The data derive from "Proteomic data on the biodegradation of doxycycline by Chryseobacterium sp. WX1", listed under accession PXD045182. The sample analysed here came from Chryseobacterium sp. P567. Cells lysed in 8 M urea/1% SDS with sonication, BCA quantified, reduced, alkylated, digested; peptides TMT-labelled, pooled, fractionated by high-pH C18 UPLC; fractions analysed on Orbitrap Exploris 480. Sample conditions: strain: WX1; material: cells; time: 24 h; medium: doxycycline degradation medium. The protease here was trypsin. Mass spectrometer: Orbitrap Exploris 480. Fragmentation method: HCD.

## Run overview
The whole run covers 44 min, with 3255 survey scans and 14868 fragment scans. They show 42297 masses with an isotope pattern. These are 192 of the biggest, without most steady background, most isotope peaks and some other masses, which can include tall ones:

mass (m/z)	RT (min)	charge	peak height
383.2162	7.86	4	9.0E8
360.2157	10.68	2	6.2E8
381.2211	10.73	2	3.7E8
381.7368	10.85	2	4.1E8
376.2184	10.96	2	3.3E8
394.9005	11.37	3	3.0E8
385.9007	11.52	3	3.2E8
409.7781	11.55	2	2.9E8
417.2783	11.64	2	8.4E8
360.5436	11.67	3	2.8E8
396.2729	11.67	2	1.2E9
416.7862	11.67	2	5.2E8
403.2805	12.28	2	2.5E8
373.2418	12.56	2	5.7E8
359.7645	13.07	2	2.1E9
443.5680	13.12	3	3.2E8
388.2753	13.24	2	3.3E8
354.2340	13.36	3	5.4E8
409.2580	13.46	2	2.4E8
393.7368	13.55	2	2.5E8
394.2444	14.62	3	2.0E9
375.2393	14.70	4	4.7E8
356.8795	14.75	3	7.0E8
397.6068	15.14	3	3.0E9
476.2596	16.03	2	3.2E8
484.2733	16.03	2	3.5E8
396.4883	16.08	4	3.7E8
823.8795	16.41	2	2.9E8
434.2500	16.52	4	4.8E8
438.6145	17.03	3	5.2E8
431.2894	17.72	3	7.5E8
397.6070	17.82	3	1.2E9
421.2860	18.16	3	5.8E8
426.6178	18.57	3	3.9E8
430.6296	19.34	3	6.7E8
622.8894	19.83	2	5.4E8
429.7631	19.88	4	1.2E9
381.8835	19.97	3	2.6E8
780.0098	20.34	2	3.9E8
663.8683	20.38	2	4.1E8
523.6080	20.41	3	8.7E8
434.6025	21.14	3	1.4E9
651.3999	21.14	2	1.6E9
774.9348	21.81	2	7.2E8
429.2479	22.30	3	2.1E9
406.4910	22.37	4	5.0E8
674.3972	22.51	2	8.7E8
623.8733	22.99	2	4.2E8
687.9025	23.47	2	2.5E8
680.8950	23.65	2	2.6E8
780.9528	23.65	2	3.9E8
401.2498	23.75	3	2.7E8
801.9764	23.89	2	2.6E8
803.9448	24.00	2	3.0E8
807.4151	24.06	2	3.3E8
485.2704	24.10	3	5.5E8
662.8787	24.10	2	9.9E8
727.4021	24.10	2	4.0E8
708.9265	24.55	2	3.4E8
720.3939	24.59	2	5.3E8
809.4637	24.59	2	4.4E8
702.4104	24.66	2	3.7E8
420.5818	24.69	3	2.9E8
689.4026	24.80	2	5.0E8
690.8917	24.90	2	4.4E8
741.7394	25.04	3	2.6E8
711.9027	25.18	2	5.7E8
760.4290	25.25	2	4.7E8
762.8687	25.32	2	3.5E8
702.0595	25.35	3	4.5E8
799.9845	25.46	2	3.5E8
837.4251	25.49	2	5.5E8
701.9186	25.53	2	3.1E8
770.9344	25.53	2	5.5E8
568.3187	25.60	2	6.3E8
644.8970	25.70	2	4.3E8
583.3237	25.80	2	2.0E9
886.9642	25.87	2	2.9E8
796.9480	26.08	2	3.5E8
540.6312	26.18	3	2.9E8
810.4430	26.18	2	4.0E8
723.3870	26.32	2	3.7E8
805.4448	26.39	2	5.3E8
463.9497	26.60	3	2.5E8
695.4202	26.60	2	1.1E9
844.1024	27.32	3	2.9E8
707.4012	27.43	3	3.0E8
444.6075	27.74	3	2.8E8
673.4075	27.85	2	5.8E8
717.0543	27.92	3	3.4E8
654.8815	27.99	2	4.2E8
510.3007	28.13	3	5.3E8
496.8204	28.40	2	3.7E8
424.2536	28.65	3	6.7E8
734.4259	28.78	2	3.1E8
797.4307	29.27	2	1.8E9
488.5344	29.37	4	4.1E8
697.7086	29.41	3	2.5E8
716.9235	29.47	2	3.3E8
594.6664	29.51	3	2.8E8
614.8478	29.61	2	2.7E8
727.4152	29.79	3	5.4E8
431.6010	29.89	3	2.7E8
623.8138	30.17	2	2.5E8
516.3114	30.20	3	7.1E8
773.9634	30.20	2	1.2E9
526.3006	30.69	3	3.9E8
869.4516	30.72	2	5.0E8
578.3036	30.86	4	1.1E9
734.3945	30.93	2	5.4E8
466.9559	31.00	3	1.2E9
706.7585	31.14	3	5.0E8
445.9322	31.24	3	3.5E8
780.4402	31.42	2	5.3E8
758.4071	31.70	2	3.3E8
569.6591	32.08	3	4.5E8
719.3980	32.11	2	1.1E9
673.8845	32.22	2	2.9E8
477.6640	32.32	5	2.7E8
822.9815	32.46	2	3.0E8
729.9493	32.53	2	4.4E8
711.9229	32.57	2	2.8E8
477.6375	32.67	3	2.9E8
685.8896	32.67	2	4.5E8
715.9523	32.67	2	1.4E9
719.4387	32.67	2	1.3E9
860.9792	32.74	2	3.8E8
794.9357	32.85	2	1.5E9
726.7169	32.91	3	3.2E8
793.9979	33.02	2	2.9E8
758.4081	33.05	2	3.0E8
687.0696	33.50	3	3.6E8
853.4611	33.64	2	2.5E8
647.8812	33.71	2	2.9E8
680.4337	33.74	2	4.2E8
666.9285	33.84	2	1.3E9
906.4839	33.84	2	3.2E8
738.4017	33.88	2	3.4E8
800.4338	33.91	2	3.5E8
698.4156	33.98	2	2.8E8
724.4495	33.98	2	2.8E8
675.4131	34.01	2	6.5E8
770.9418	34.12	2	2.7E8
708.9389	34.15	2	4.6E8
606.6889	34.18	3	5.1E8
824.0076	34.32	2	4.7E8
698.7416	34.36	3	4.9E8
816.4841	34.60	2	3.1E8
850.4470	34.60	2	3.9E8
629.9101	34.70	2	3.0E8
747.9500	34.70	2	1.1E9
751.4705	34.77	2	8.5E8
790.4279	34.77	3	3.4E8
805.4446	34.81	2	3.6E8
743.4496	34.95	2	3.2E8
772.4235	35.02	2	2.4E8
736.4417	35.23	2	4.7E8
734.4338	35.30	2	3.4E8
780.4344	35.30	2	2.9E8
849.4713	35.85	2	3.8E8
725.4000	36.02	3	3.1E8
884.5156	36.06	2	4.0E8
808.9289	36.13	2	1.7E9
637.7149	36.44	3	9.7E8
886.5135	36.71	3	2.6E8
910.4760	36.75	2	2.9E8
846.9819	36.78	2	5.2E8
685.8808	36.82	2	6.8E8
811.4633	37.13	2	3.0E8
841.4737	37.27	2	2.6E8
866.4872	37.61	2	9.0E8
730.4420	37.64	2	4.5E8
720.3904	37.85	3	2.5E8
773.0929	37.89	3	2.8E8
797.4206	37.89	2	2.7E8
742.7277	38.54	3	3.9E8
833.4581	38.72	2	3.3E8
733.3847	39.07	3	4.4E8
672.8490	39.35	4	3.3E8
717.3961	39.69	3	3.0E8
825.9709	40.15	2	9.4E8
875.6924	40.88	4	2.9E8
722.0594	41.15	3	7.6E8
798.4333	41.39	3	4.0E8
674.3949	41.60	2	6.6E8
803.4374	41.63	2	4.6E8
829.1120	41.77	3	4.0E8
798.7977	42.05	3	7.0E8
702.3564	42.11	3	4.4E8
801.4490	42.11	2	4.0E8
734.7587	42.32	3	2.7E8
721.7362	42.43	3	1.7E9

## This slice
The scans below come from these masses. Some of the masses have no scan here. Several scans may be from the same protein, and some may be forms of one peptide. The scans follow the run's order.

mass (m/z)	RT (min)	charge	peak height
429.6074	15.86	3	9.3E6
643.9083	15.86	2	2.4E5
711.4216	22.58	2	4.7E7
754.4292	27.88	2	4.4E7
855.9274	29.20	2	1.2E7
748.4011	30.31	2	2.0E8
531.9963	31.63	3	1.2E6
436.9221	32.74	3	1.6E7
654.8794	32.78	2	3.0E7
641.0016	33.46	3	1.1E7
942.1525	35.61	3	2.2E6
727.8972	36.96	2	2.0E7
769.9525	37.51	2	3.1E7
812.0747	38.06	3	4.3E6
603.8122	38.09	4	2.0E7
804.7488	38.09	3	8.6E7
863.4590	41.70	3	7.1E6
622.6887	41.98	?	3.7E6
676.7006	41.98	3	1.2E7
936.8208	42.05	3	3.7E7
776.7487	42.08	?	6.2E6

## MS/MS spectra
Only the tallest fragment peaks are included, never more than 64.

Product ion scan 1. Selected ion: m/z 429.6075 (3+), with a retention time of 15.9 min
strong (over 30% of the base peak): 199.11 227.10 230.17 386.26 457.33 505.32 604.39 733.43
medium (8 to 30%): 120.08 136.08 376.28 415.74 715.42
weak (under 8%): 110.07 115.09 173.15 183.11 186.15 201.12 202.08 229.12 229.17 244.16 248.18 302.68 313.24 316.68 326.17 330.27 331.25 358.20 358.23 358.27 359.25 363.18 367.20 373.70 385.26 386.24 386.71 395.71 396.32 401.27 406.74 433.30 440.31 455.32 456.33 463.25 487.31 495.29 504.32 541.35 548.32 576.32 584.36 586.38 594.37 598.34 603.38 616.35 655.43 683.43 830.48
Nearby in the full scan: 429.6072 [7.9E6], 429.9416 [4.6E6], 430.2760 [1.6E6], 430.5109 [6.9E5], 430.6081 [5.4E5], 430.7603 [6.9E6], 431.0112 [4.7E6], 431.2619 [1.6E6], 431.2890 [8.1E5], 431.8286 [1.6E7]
Interpretation: VK[TMT6plex]PEVEK[TMT6plex]
Confidence in the match: 99%
Interpreted peaks: internal PE-28 199.11; internal EV-28 201.12; internal PE 227.10; internal EV 229.12; b2^2 229.17; cleaved tag 230.17; y2-18^2 244.16; internal PEV 326.17; y1-18 358.27; y1-17 359.25; y1 376.28; y5-18^2 406.74; y5^2 415.74; b2-17 440.31; internal K[TMT6plex]P 455.32; b2 457.33; y2-18 487.31; y2 505.32; internal K[TMT6plex]PE 584.36; y3-18 586.38; y6^2 594.37; y3 604.39; a4 655.43; b4 683.43; y4-18 715.42; y4 733.43; y5 830.48

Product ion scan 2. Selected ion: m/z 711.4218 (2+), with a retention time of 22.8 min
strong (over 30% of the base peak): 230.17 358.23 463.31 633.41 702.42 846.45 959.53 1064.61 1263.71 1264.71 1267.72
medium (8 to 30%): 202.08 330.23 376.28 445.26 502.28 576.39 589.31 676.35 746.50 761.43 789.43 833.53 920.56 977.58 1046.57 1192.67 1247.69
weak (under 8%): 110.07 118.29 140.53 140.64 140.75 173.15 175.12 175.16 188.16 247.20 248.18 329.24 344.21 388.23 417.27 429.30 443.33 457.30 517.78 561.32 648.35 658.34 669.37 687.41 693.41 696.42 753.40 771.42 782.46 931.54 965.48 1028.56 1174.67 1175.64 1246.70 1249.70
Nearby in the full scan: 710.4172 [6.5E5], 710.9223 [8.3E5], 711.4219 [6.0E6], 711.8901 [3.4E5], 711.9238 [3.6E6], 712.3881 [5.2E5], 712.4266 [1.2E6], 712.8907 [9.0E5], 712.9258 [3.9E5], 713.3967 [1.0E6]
Interpretation: [TMT6plex]-QSGSSLGISK[TMT6plex]
Confidence in the match: 99%
Interpreted peaks: cleaved tag 230.17; a1 330.23; b1 358.23; y1 376.28; y6^2 417.27; b2 445.26; y2 463.31; b3 502.28; a4 561.32; y3 576.39; b4 589.31; y4 633.41; a5 648.35; b5-18 658.34; b5 676.35; prec-18^2 702.42; y5 746.50; a6 761.43; b6-18 771.42; b6 789.43; y6 833.53; b7 846.45; y7 920.56; a8 931.54; b8 959.53; y8 977.58; b9-18 1028.56; b9 1046.57; y9 1064.61

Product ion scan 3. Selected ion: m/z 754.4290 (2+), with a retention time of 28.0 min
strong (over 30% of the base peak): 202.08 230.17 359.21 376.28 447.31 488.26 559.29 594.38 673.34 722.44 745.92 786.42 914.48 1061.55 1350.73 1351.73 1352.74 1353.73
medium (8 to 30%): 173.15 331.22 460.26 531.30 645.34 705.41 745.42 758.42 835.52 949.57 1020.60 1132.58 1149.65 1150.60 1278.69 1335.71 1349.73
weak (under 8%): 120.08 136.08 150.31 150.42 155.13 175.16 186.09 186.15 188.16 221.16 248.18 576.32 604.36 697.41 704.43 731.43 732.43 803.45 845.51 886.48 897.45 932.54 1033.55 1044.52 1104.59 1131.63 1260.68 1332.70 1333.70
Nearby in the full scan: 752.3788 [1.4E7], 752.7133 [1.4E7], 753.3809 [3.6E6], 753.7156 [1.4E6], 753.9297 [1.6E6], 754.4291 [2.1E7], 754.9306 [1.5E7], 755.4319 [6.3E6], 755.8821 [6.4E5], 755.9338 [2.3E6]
Interpretation: [TMT6plex]-EEANIQFAK[TMT6plex]
Confidence in the match: 99%
Interpreted peaks: F immonium 120.08; internal AN 186.09; cleaved tag 230.17; a1 331.22; b1 359.21; y1 376.28; y2 447.31; a2 460.26; b2 488.26; a3 531.30; b3 559.29; y3 594.38; a4 645.34; b4 673.34; y4-18 704.43; y4-17 705.41; y4 722.44; prec-18^2 745.42; prec-17^2 745.92; a5 758.42; b5 786.42; y5 835.52; a6 886.48; b6-17 897.45; b6 914.48; y6-17 932.54; y6 949.57; y7 1020.60; a7 1033.55; b7-17 1044.52; b7 1061.55; a8 1104.59; b8 1132.58; y8 1149.65

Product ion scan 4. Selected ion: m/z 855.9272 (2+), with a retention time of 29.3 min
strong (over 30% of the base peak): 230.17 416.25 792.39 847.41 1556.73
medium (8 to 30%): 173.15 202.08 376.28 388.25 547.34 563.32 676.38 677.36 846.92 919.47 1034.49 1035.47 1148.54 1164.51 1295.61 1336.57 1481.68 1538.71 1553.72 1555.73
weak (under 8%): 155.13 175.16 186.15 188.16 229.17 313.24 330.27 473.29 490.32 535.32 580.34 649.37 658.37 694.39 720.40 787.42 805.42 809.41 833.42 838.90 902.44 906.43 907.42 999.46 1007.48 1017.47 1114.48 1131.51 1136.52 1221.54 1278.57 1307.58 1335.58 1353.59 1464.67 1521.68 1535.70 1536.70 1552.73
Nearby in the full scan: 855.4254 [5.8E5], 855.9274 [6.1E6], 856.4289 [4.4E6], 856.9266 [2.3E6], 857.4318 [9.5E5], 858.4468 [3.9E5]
Interpretation: [TMT6plex]-WFNDNEEGNK[TMT6plex]
Confidence in the match: 99%
Interpreted peaks: cleaved tag 230.17; y1 376.28; a1 388.25; b1 416.25; y2-17 473.29; y2 490.32; a2 535.32; y3 547.34; b2 563.32; a3 649.37; y4-18 658.37; y4 676.38; b3 677.36; y5-18 787.42; b4 792.39; y5 805.42; prec-18^2 846.92; prec-17^2 847.41; y6-17 902.44; b5 906.43; y6 919.47; a6 1007.48; b6-18 1017.47; y7 1034.49; b6 1035.47; y8-17 1131.51; a7 1136.52; y8 1148.54; b7 1164.51; b8 1221.54; y9-17 1278.57; y9 1295.61; a9 1307.58; b9 1335.58

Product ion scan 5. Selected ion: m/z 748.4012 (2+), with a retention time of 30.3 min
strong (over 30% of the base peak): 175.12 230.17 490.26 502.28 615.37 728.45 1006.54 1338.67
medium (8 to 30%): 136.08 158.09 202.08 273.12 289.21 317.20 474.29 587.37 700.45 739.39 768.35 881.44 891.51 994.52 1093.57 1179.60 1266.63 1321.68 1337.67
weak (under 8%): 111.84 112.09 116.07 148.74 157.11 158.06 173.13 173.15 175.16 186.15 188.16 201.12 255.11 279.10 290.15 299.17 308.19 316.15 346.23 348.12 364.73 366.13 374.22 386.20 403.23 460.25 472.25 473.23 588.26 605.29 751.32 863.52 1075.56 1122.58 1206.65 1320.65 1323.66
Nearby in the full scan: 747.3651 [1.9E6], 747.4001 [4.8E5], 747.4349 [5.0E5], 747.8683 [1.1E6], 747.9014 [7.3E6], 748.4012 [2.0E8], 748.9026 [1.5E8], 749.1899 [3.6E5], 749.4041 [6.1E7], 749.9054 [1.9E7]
Interpretation: [TMT6plex]-SGQLIYDSLDR
Confidence in the match: 99%
Interpreted peaks: R-17 immonium 112.09; Y immonium 136.08; y1-18 157.11; y1-17 158.09; internal SL-28 173.13; y1 175.12; internal SL 201.12; cleaved tag 230.17; y2-17 273.12; internal YD 279.10; a1 289.21; y2 290.15; internal GQL 299.17; internal DSL 316.15; b1 317.20; a2 346.23; internal YDS-18 348.12; internal YDS 366.13; b2 374.22; y3-17 386.20; y3 403.23; y4-18 472.25; y4-17 473.23; a3 474.29; y4 490.26; b3 502.28; a4 587.37; y5-17 588.26; y5 605.29; b4 615.37; a5 700.45; b5 728.45; prec-18^2 739.39; y6-17 751.32; y6 768.35; a6 863.52; y7 881.44; b6 891.51; y8 994.52; b7 1006.54; b8-18 1075.56; b8 1093.57; y9 1122.58; y10 1179.60; b9 1206.65; b10 1321.68

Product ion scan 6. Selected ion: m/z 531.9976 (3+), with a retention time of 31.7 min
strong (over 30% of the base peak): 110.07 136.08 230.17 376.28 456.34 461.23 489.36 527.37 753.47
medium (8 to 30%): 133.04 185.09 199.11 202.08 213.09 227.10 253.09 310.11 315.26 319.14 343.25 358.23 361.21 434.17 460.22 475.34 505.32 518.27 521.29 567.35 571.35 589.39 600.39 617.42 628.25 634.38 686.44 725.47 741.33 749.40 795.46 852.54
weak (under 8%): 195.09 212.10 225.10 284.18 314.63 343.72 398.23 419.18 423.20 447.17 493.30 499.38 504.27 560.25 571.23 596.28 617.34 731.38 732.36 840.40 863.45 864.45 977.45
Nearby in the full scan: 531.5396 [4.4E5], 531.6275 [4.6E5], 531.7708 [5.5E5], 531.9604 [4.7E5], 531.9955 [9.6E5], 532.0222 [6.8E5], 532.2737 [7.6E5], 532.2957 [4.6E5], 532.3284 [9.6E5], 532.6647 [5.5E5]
Interpretation: [TMT6plex]-HLSVEIPNVK[TMT6plex]
Confidence in the match: 95%
Interpreted peaks: H immonium 110.07; cleaved tag 230.17; b3^2 284.18; y4^2 343.72; y1 376.28; b5^2 398.23; y2 475.34; y7-18^2 505.32; b3 567.35; y3 589.39; y4 686.44; b5 795.46

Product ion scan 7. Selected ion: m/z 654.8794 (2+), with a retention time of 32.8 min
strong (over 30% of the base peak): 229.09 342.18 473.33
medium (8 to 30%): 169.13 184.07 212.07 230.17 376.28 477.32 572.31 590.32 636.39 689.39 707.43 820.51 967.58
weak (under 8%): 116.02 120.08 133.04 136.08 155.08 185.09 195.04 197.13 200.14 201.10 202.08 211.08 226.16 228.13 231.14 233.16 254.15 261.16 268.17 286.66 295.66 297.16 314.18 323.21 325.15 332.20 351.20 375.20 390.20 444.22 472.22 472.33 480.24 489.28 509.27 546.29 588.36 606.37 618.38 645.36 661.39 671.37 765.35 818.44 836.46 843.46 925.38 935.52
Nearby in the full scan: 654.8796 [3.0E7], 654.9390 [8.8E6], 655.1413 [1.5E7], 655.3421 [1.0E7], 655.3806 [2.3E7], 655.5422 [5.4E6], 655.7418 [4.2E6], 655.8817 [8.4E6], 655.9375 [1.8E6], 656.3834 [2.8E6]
Interpretation: NNIFLAYPK[TMT6plex]
Confidence in the match: 99%
Interpreted peaks: F immonium 120.08; Y immonium 136.08; internal NI-28 200.14; a2 201.10; b2-18 211.08; b2-17 212.07; internal NI 228.13; b2 229.09; cleaved tag 230.17; internal IF-28 233.16; internal IF 261.16; a3 314.18; b3-17 325.15; internal FLA 332.20; b3 342.18; internal NIF 375.20; y1 376.28; b4-17 472.22; y2 473.33; y3-18 618.38; y3 636.39; y4 707.43; y5 820.51; y6 967.58

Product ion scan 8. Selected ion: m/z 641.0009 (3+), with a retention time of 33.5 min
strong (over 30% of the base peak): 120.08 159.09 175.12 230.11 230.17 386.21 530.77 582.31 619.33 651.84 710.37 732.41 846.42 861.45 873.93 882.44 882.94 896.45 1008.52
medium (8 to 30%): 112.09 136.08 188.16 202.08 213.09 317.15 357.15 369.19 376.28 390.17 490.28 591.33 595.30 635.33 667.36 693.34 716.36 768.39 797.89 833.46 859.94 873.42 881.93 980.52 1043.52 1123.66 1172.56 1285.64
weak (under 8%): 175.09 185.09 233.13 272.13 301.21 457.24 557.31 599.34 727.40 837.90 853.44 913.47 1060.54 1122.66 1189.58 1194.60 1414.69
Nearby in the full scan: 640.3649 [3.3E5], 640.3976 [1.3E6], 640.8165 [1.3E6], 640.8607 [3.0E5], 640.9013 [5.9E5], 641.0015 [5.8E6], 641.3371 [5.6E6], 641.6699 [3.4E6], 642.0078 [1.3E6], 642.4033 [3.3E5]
Interpretation: [TMT6plex]-PYEIEFWQGRPNR
Confidence in the match: 99%
Interpreted peaks: R-17 immonium 112.09; F immonium 120.08; Y immonium 136.08; W immonium 159.09; y1 175.12; cleaved tag 230.17; y2-17 272.13; y3-17 369.19; y3 386.21; y7^2 457.24; b2 490.28; y8^2 530.77; y5-17 582.31; a3 591.33; y9^2 595.30; y5 599.34; b3 619.33; prec-17^3 635.33; y10^2 651.84; y6-17 710.37; y11^2 716.36; y6 727.40; b4 732.41; b10^2 768.39; y12^2 797.89; a5 833.46; b5 861.45; y7-17 896.45; y7 913.47; b6 1008.52; y8-17 1043.52; y8 1060.54; y9-17 1172.56; y9 1189.58; b7 1194.60; y10-17 1285.64; y11-17 1414.69

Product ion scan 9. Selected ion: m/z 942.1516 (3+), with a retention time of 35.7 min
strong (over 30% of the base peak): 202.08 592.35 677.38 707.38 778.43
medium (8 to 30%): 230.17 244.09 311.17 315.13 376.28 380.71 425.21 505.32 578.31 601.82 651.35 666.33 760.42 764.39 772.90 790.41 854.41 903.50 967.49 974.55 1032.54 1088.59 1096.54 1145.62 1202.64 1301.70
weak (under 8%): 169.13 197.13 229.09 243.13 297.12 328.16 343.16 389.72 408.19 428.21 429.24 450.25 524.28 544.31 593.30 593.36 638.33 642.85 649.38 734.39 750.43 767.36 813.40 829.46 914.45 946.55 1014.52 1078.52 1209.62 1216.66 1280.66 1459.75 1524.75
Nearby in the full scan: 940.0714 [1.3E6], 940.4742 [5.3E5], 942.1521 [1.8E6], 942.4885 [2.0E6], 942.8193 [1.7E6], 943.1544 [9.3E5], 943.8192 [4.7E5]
Interpretation: [TMT6plex]-GYQVTPVNNVNEALELM[Oxidation]DSEK[TMT6plex]
Confidence in the match: 99%
Interpreted peaks: internal PV-28 169.13; internal PV 197.13; internal NN 229.09; cleaved tag 230.17; internal LE 243.13; internal NE 244.09; internal NEA-18 297.12; internal PVN 311.17; internal NEA 315.13; internal VNN 328.16; internal VNE 343.16; y1 376.28; internal PVNN 425.21; internal NEAL 428.21; b2 450.25; y2 505.32; internal PVNNV 524.28; b3 578.31; y3 592.35; internal PVNNVN 638.33; a4 649.38; b4 677.38; y4 707.38; a5 750.43; b5-18 760.42; b5 778.43; y5-64 790.41; y5 854.41; y6-64 903.50; a7 946.55; y6 967.49; b7 974.55; y7-64 1032.54; y7-18 1078.52; b8 1088.59; y7 1096.54; y8-64 1145.62; b9 1202.64; y8 1209.62; y9-64 1216.66; y9 1280.66; b10 1301.70; y11-64 1459.75

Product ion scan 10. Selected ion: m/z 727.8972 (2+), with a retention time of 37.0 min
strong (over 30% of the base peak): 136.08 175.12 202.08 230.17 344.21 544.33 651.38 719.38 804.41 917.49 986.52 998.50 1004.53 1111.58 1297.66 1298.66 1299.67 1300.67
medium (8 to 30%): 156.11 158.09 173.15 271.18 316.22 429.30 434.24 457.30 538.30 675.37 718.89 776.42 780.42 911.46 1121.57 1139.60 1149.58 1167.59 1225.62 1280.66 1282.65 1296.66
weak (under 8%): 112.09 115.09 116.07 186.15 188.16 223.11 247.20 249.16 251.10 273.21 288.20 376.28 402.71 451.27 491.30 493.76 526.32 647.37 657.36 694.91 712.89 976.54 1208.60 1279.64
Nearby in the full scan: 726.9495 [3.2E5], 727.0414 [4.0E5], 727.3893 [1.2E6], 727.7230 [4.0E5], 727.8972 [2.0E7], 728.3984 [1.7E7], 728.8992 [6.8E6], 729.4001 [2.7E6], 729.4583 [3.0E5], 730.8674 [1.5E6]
Interpretation: [TMT6plex]-NLSMELSYLR
Confidence in the match: 99%
Interpreted peaks: R-17 immonium 112.09; Y immonium 136.08; y1-17 158.09; y1 175.12; internal SY-28 223.11; cleaved tag 230.17; internal SY 251.10; y2-17 271.18; y2 288.20; a1 316.22; b1 344.21; a2 429.30; y3-17 434.24; y3 451.27; b2 457.30; b3-18 526.32; y4 538.30; b3 544.33; a4 647.37; y5 651.38; b4-18 657.36; b4 675.37; prec-18^2 718.89; prec-17^2 719.38; a5 776.42; y6 780.42; b5 804.41; y7 911.46; b6 917.49; a7 976.54; b7-18 986.52; y8 998.50; b7 1004.53; y9 1111.58; a8 1139.60; b8-18 1149.58; b8 1167.59

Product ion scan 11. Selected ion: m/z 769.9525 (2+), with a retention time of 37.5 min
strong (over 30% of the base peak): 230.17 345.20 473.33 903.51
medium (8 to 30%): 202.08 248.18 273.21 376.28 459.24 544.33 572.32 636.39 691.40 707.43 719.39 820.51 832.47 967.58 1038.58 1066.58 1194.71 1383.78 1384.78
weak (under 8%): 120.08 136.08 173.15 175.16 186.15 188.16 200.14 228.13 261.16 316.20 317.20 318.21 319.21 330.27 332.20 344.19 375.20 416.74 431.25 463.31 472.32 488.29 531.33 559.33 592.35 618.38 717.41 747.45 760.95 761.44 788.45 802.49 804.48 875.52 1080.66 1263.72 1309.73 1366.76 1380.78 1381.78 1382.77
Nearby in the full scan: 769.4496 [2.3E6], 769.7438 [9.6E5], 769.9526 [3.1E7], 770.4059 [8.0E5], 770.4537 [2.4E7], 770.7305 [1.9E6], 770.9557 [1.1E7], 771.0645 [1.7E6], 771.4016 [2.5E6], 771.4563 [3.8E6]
Compared with scan 7, the neutral mass is about 230.15 Da heavier. The peaks in common include scan 7's y1, y2, y3, y4, y5 and y6. Moved by the same mass: scan 7's b2 to 459.24, b3 to 572.32.
Interpretation: [TMT6plex]-N[Deamidated]NIFLAYPK[TMT6plex]
Confidence in the match: 99%
Interpreted peaks: F immonium 120.08; Y immonium 136.08; internal NI-28 200.14; internal NI 228.13; cleaved tag 230.17; internal IF 261.16; a1 317.20; internal FLA 332.20; b1 345.20; internal NIF 375.20; y1 376.28; a2 431.25; b2 459.24; y2 473.33; internal NIFL 488.29; a3 544.33; b3 572.32; y3-18 618.38; y3 636.39; a4 691.40; y4 707.43; b4 719.39; prec-18^2 760.95; prec-17^2 761.44; a5 804.48; y5 820.51; b5 832.47; a6 875.52; b6 903.51; y6 967.58; a7 1038.58; b7 1066.58; y7 1080.66; y8 1194.71

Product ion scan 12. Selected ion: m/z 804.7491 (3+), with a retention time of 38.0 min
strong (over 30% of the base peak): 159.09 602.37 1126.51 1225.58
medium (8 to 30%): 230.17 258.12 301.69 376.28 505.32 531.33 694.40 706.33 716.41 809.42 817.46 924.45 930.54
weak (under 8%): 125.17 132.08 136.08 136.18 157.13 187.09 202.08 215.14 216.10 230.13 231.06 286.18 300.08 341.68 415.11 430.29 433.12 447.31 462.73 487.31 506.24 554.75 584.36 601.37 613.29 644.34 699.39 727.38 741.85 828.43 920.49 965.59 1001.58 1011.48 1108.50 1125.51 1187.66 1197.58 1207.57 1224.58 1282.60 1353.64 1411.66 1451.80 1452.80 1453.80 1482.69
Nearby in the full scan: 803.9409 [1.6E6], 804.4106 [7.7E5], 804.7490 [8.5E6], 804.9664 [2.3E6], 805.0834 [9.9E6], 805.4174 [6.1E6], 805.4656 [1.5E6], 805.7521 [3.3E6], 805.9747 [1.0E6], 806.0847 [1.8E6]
Interpretation: [TMT6plex]-SLTYDDSDVWAITNPEK[TMT6plex]
Confidence in the match: 99%
Interpreted peaks: Y immonium 136.08; W immonium 159.09; internal LT 215.14; internal TN 216.10; internal WA-28 230.13; cleaved tag 230.17; internal DD 231.06; internal WA 258.12; internal AIT 286.18; y3^2 301.69; y1 376.28; b2 430.29; internal DDSD 433.12; y2-18 487.31; y2 505.32; b3 531.33; y3-18 584.36; y3 602.37; b4 694.40; y4-17 699.39; y4 716.41; b5 809.42; y5 817.46; b6 924.45; y6 930.54; y7 1001.58; b7 1011.48; b8-18 1108.50; b8 1126.51; y8 1187.66; a9 1197.58; b9-18 1207.57; b9 1225.58; b10 1411.66; b11 1482.69

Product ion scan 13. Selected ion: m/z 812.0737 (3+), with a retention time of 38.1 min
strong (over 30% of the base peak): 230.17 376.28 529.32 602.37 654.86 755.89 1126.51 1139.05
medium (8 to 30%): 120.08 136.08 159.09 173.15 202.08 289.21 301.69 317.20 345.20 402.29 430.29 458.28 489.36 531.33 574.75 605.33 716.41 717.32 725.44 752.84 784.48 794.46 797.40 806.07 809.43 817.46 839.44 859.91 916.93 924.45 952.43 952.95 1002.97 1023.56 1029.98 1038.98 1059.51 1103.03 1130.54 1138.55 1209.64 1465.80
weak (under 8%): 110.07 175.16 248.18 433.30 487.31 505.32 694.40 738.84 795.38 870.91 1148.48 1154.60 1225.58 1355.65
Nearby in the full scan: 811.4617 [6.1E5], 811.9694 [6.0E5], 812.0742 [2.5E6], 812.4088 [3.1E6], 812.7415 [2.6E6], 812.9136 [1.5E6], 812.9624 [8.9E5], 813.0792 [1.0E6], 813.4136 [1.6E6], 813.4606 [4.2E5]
Interpretation: no reliable match

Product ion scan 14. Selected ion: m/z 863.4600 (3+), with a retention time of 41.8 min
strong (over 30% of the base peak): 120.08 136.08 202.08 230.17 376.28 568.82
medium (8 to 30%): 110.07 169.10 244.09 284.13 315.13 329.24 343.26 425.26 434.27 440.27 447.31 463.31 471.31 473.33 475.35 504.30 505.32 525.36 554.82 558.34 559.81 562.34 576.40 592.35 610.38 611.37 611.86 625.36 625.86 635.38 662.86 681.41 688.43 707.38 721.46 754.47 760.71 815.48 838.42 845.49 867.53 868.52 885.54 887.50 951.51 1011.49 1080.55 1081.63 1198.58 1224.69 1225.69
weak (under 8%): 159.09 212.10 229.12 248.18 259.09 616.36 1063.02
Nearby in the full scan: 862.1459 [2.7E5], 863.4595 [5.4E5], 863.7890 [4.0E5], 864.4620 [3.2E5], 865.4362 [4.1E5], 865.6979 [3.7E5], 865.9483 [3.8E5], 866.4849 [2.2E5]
Against scan 9, this peptide measures about 236.07 Da lighter. Shared peaks include scan 9's y1, y2, y3 and y4.
Interpretation: [TMT6plex]-QVTPVNNVNEALELMDSEK[TMT6plex]
Confidence in the match: 95%
Interpreted peaks: cleaved tag 230.17; internal NEA 315.13; y1 376.28; b2-17 440.27; y2 505.32; b3 558.34; y3 592.35; y4 707.38; b5 754.47; y5 838.42; b6 868.52; y6 951.51; y7 1080.55; b8 1081.63

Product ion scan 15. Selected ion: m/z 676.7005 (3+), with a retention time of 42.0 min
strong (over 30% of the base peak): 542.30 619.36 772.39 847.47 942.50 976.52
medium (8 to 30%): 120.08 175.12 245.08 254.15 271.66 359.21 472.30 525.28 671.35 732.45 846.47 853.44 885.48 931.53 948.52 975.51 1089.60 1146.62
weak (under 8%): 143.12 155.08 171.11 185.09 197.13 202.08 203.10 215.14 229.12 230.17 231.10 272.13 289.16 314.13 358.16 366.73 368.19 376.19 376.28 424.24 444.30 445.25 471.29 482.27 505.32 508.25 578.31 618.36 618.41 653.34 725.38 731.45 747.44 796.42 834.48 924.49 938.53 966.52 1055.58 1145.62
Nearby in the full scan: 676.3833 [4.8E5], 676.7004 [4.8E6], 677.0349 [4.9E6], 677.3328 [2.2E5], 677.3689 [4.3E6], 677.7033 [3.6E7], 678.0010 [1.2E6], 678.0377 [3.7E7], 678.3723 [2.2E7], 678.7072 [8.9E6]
Interpretation: [TMT6plex]-NSFFAGLMPSEIEK[TMT6plex]
Confidence in the match: 90%
Interpreted peaks: F immonium 120.08; cleaved tag 230.17; y1 376.28; y2 505.32; b3 578.31; y3 618.41; b4 725.38; y4 747.44; b5 796.42; y5 834.48; b6 853.44; y6 931.53; a7 938.53; b7 966.52

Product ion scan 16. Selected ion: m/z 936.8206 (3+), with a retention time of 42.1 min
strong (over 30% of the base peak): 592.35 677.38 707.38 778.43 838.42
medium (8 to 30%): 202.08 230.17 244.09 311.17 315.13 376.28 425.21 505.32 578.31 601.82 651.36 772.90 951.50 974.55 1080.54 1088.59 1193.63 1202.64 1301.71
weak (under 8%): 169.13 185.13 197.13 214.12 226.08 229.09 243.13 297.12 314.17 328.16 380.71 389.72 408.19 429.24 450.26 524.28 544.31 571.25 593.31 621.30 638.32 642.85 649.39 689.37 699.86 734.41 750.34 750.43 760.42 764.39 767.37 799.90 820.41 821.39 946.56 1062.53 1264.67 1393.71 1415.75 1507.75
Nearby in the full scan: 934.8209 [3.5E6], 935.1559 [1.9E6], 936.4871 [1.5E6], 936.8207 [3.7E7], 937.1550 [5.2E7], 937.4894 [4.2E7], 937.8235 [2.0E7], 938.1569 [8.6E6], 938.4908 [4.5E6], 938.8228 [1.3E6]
Compared with scan 9, the neutral mass is about 15.99 Da lighter. Shared peaks include scan 9's b7, b8, b9, b10, y1, y2, y3 and y4. Shifted by that mass: scan 9's y5 to 838.42, y6 to 951.50, y7 to 1080.54, y8 to 1193.63, y9 to 1264.67.
Interpretation: [TMT6plex]-GYQVTPVNNVNEALELMDSEK[TMT6plex]
Confidence in the match: 99%
Interpreted peaks: internal PV-28 169.13; internal AL 185.13; internal PV 197.13; internal VN 214.12; internal NE-18 226.08; internal NN 229.09; cleaved tag 230.17; internal LE 243.13; internal NE 244.09; internal NEA-18 297.12; internal PVN 311.17; internal EAL 314.17; internal NEA 315.13; internal VNN 328.16; y1 376.28; internal PVNN 425.21; b2 450.26; y2 505.32; internal PVNNV 524.28; b3 578.31; y3 592.35; internal PVNNVN 638.32; a4 649.39; b4 677.38; y4-18 689.37; y4 707.38; a5 750.43; b5-18 760.42; b5 778.43; y5-18 820.41; y5-17 821.39; y5 838.42; a7 946.56; y6 951.50; b7 974.55; y7-18 1062.53; y7 1080.54; b8 1088.59; y8 1193.63; b9 1202.64; y9 1264.67; b10 1301.71; y10 1393.71; b11 1415.75; y11 1507.75

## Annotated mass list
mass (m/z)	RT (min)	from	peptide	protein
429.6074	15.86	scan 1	VK[TMT6plex]PEVEK[TMT6plex]	PglZ domain-containing protein (A0A411DJM0)
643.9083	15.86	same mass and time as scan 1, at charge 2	VK[TMT6plex]PEVEK[TMT6plex]	PglZ domain-containing protein (A0A411DJM0)
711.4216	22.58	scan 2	[TMT6plex]-QSGSSLGISK[TMT6plex]	ddl
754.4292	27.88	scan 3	[TMT6plex]-EEANIQFAK[TMT6plex]	PglZ domain-containing protein (A0A411DJM0)
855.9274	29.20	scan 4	[TMT6plex]-WFNDNEEGNK[TMT6plex]	PglZ domain-containing protein (A0A411DJM0)
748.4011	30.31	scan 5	[TMT6plex]-SGQLIYDSLDR	ddl
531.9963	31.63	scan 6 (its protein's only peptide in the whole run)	[TMT6plex]-HLSVEIPNVK[TMT6plex]	uvrC (rests on one peptide)
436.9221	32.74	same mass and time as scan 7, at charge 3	NNIFLAYPK[TMT6plex]	PglZ domain-containing protein (A0A411DJM0)
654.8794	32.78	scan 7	NNIFLAYPK[TMT6plex]	PglZ domain-containing protein (A0A411DJM0)
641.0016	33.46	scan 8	[TMT6plex]-PYEIEFWQGRPNR	pdxH
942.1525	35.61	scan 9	[TMT6plex]-GYQVTPVNNVNEALELM[Oxidation]DSEK[TMT6plex]	PglZ domain-containing protein (A0A411DJM0)
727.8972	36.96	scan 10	[TMT6plex]-NLSMELSYLR	PglZ domain-containing protein (A0A411DJM0)
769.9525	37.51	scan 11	[TMT6plex]-N[Deamidated]NIFLAYPK[TMT6plex]	PglZ domain-containing protein (A0A411DJM0)
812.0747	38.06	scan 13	no label	-
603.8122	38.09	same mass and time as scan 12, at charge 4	[TMT6plex]-SLTYDDSDVWAITNPEK[TMT6plex]	PglZ domain-containing protein (A0A411DJM0)
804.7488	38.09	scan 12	[TMT6plex]-SLTYDDSDVWAITNPEK[TMT6plex]	PglZ domain-containing protein (A0A411DJM0)
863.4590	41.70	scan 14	[TMT6plex]-QVTPVNNVNEALELMDSEK[TMT6plex]	PglZ domain-containing protein (A0A411DJM0)
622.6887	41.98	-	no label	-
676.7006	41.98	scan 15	[TMT6plex]-NSFFAGLMPSEIEK[TMT6plex]	PglZ domain-containing protein (A0A411DJM0)
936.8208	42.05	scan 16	[TMT6plex]-GYQVTPVNNVNEALELMDSEK[TMT6plex]	PglZ domain-containing protein (A0A411DJM0)
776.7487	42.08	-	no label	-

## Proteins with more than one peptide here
- Scans 1, 3, 4, 7, 9, 10, 11, 12, 14, 15 and 16: 9 peptides of PglZ domain-containing protein (EU348_04975, A0A411DJM0, Chryseobacterium indologenes). These scans cover residues 26-46, 138-147, 183-191, 218-224, 272-285, 291-300, 440-456 and 473-481 of its 514 residues.
- Scans 2 and 5: 2 peptides of D-alanine--D-alanine ligase (ddl, A0AAD0YWW3, Chryseobacterium indologenes). These scans cover residues 23-33 and 164-173 of its 327 residues.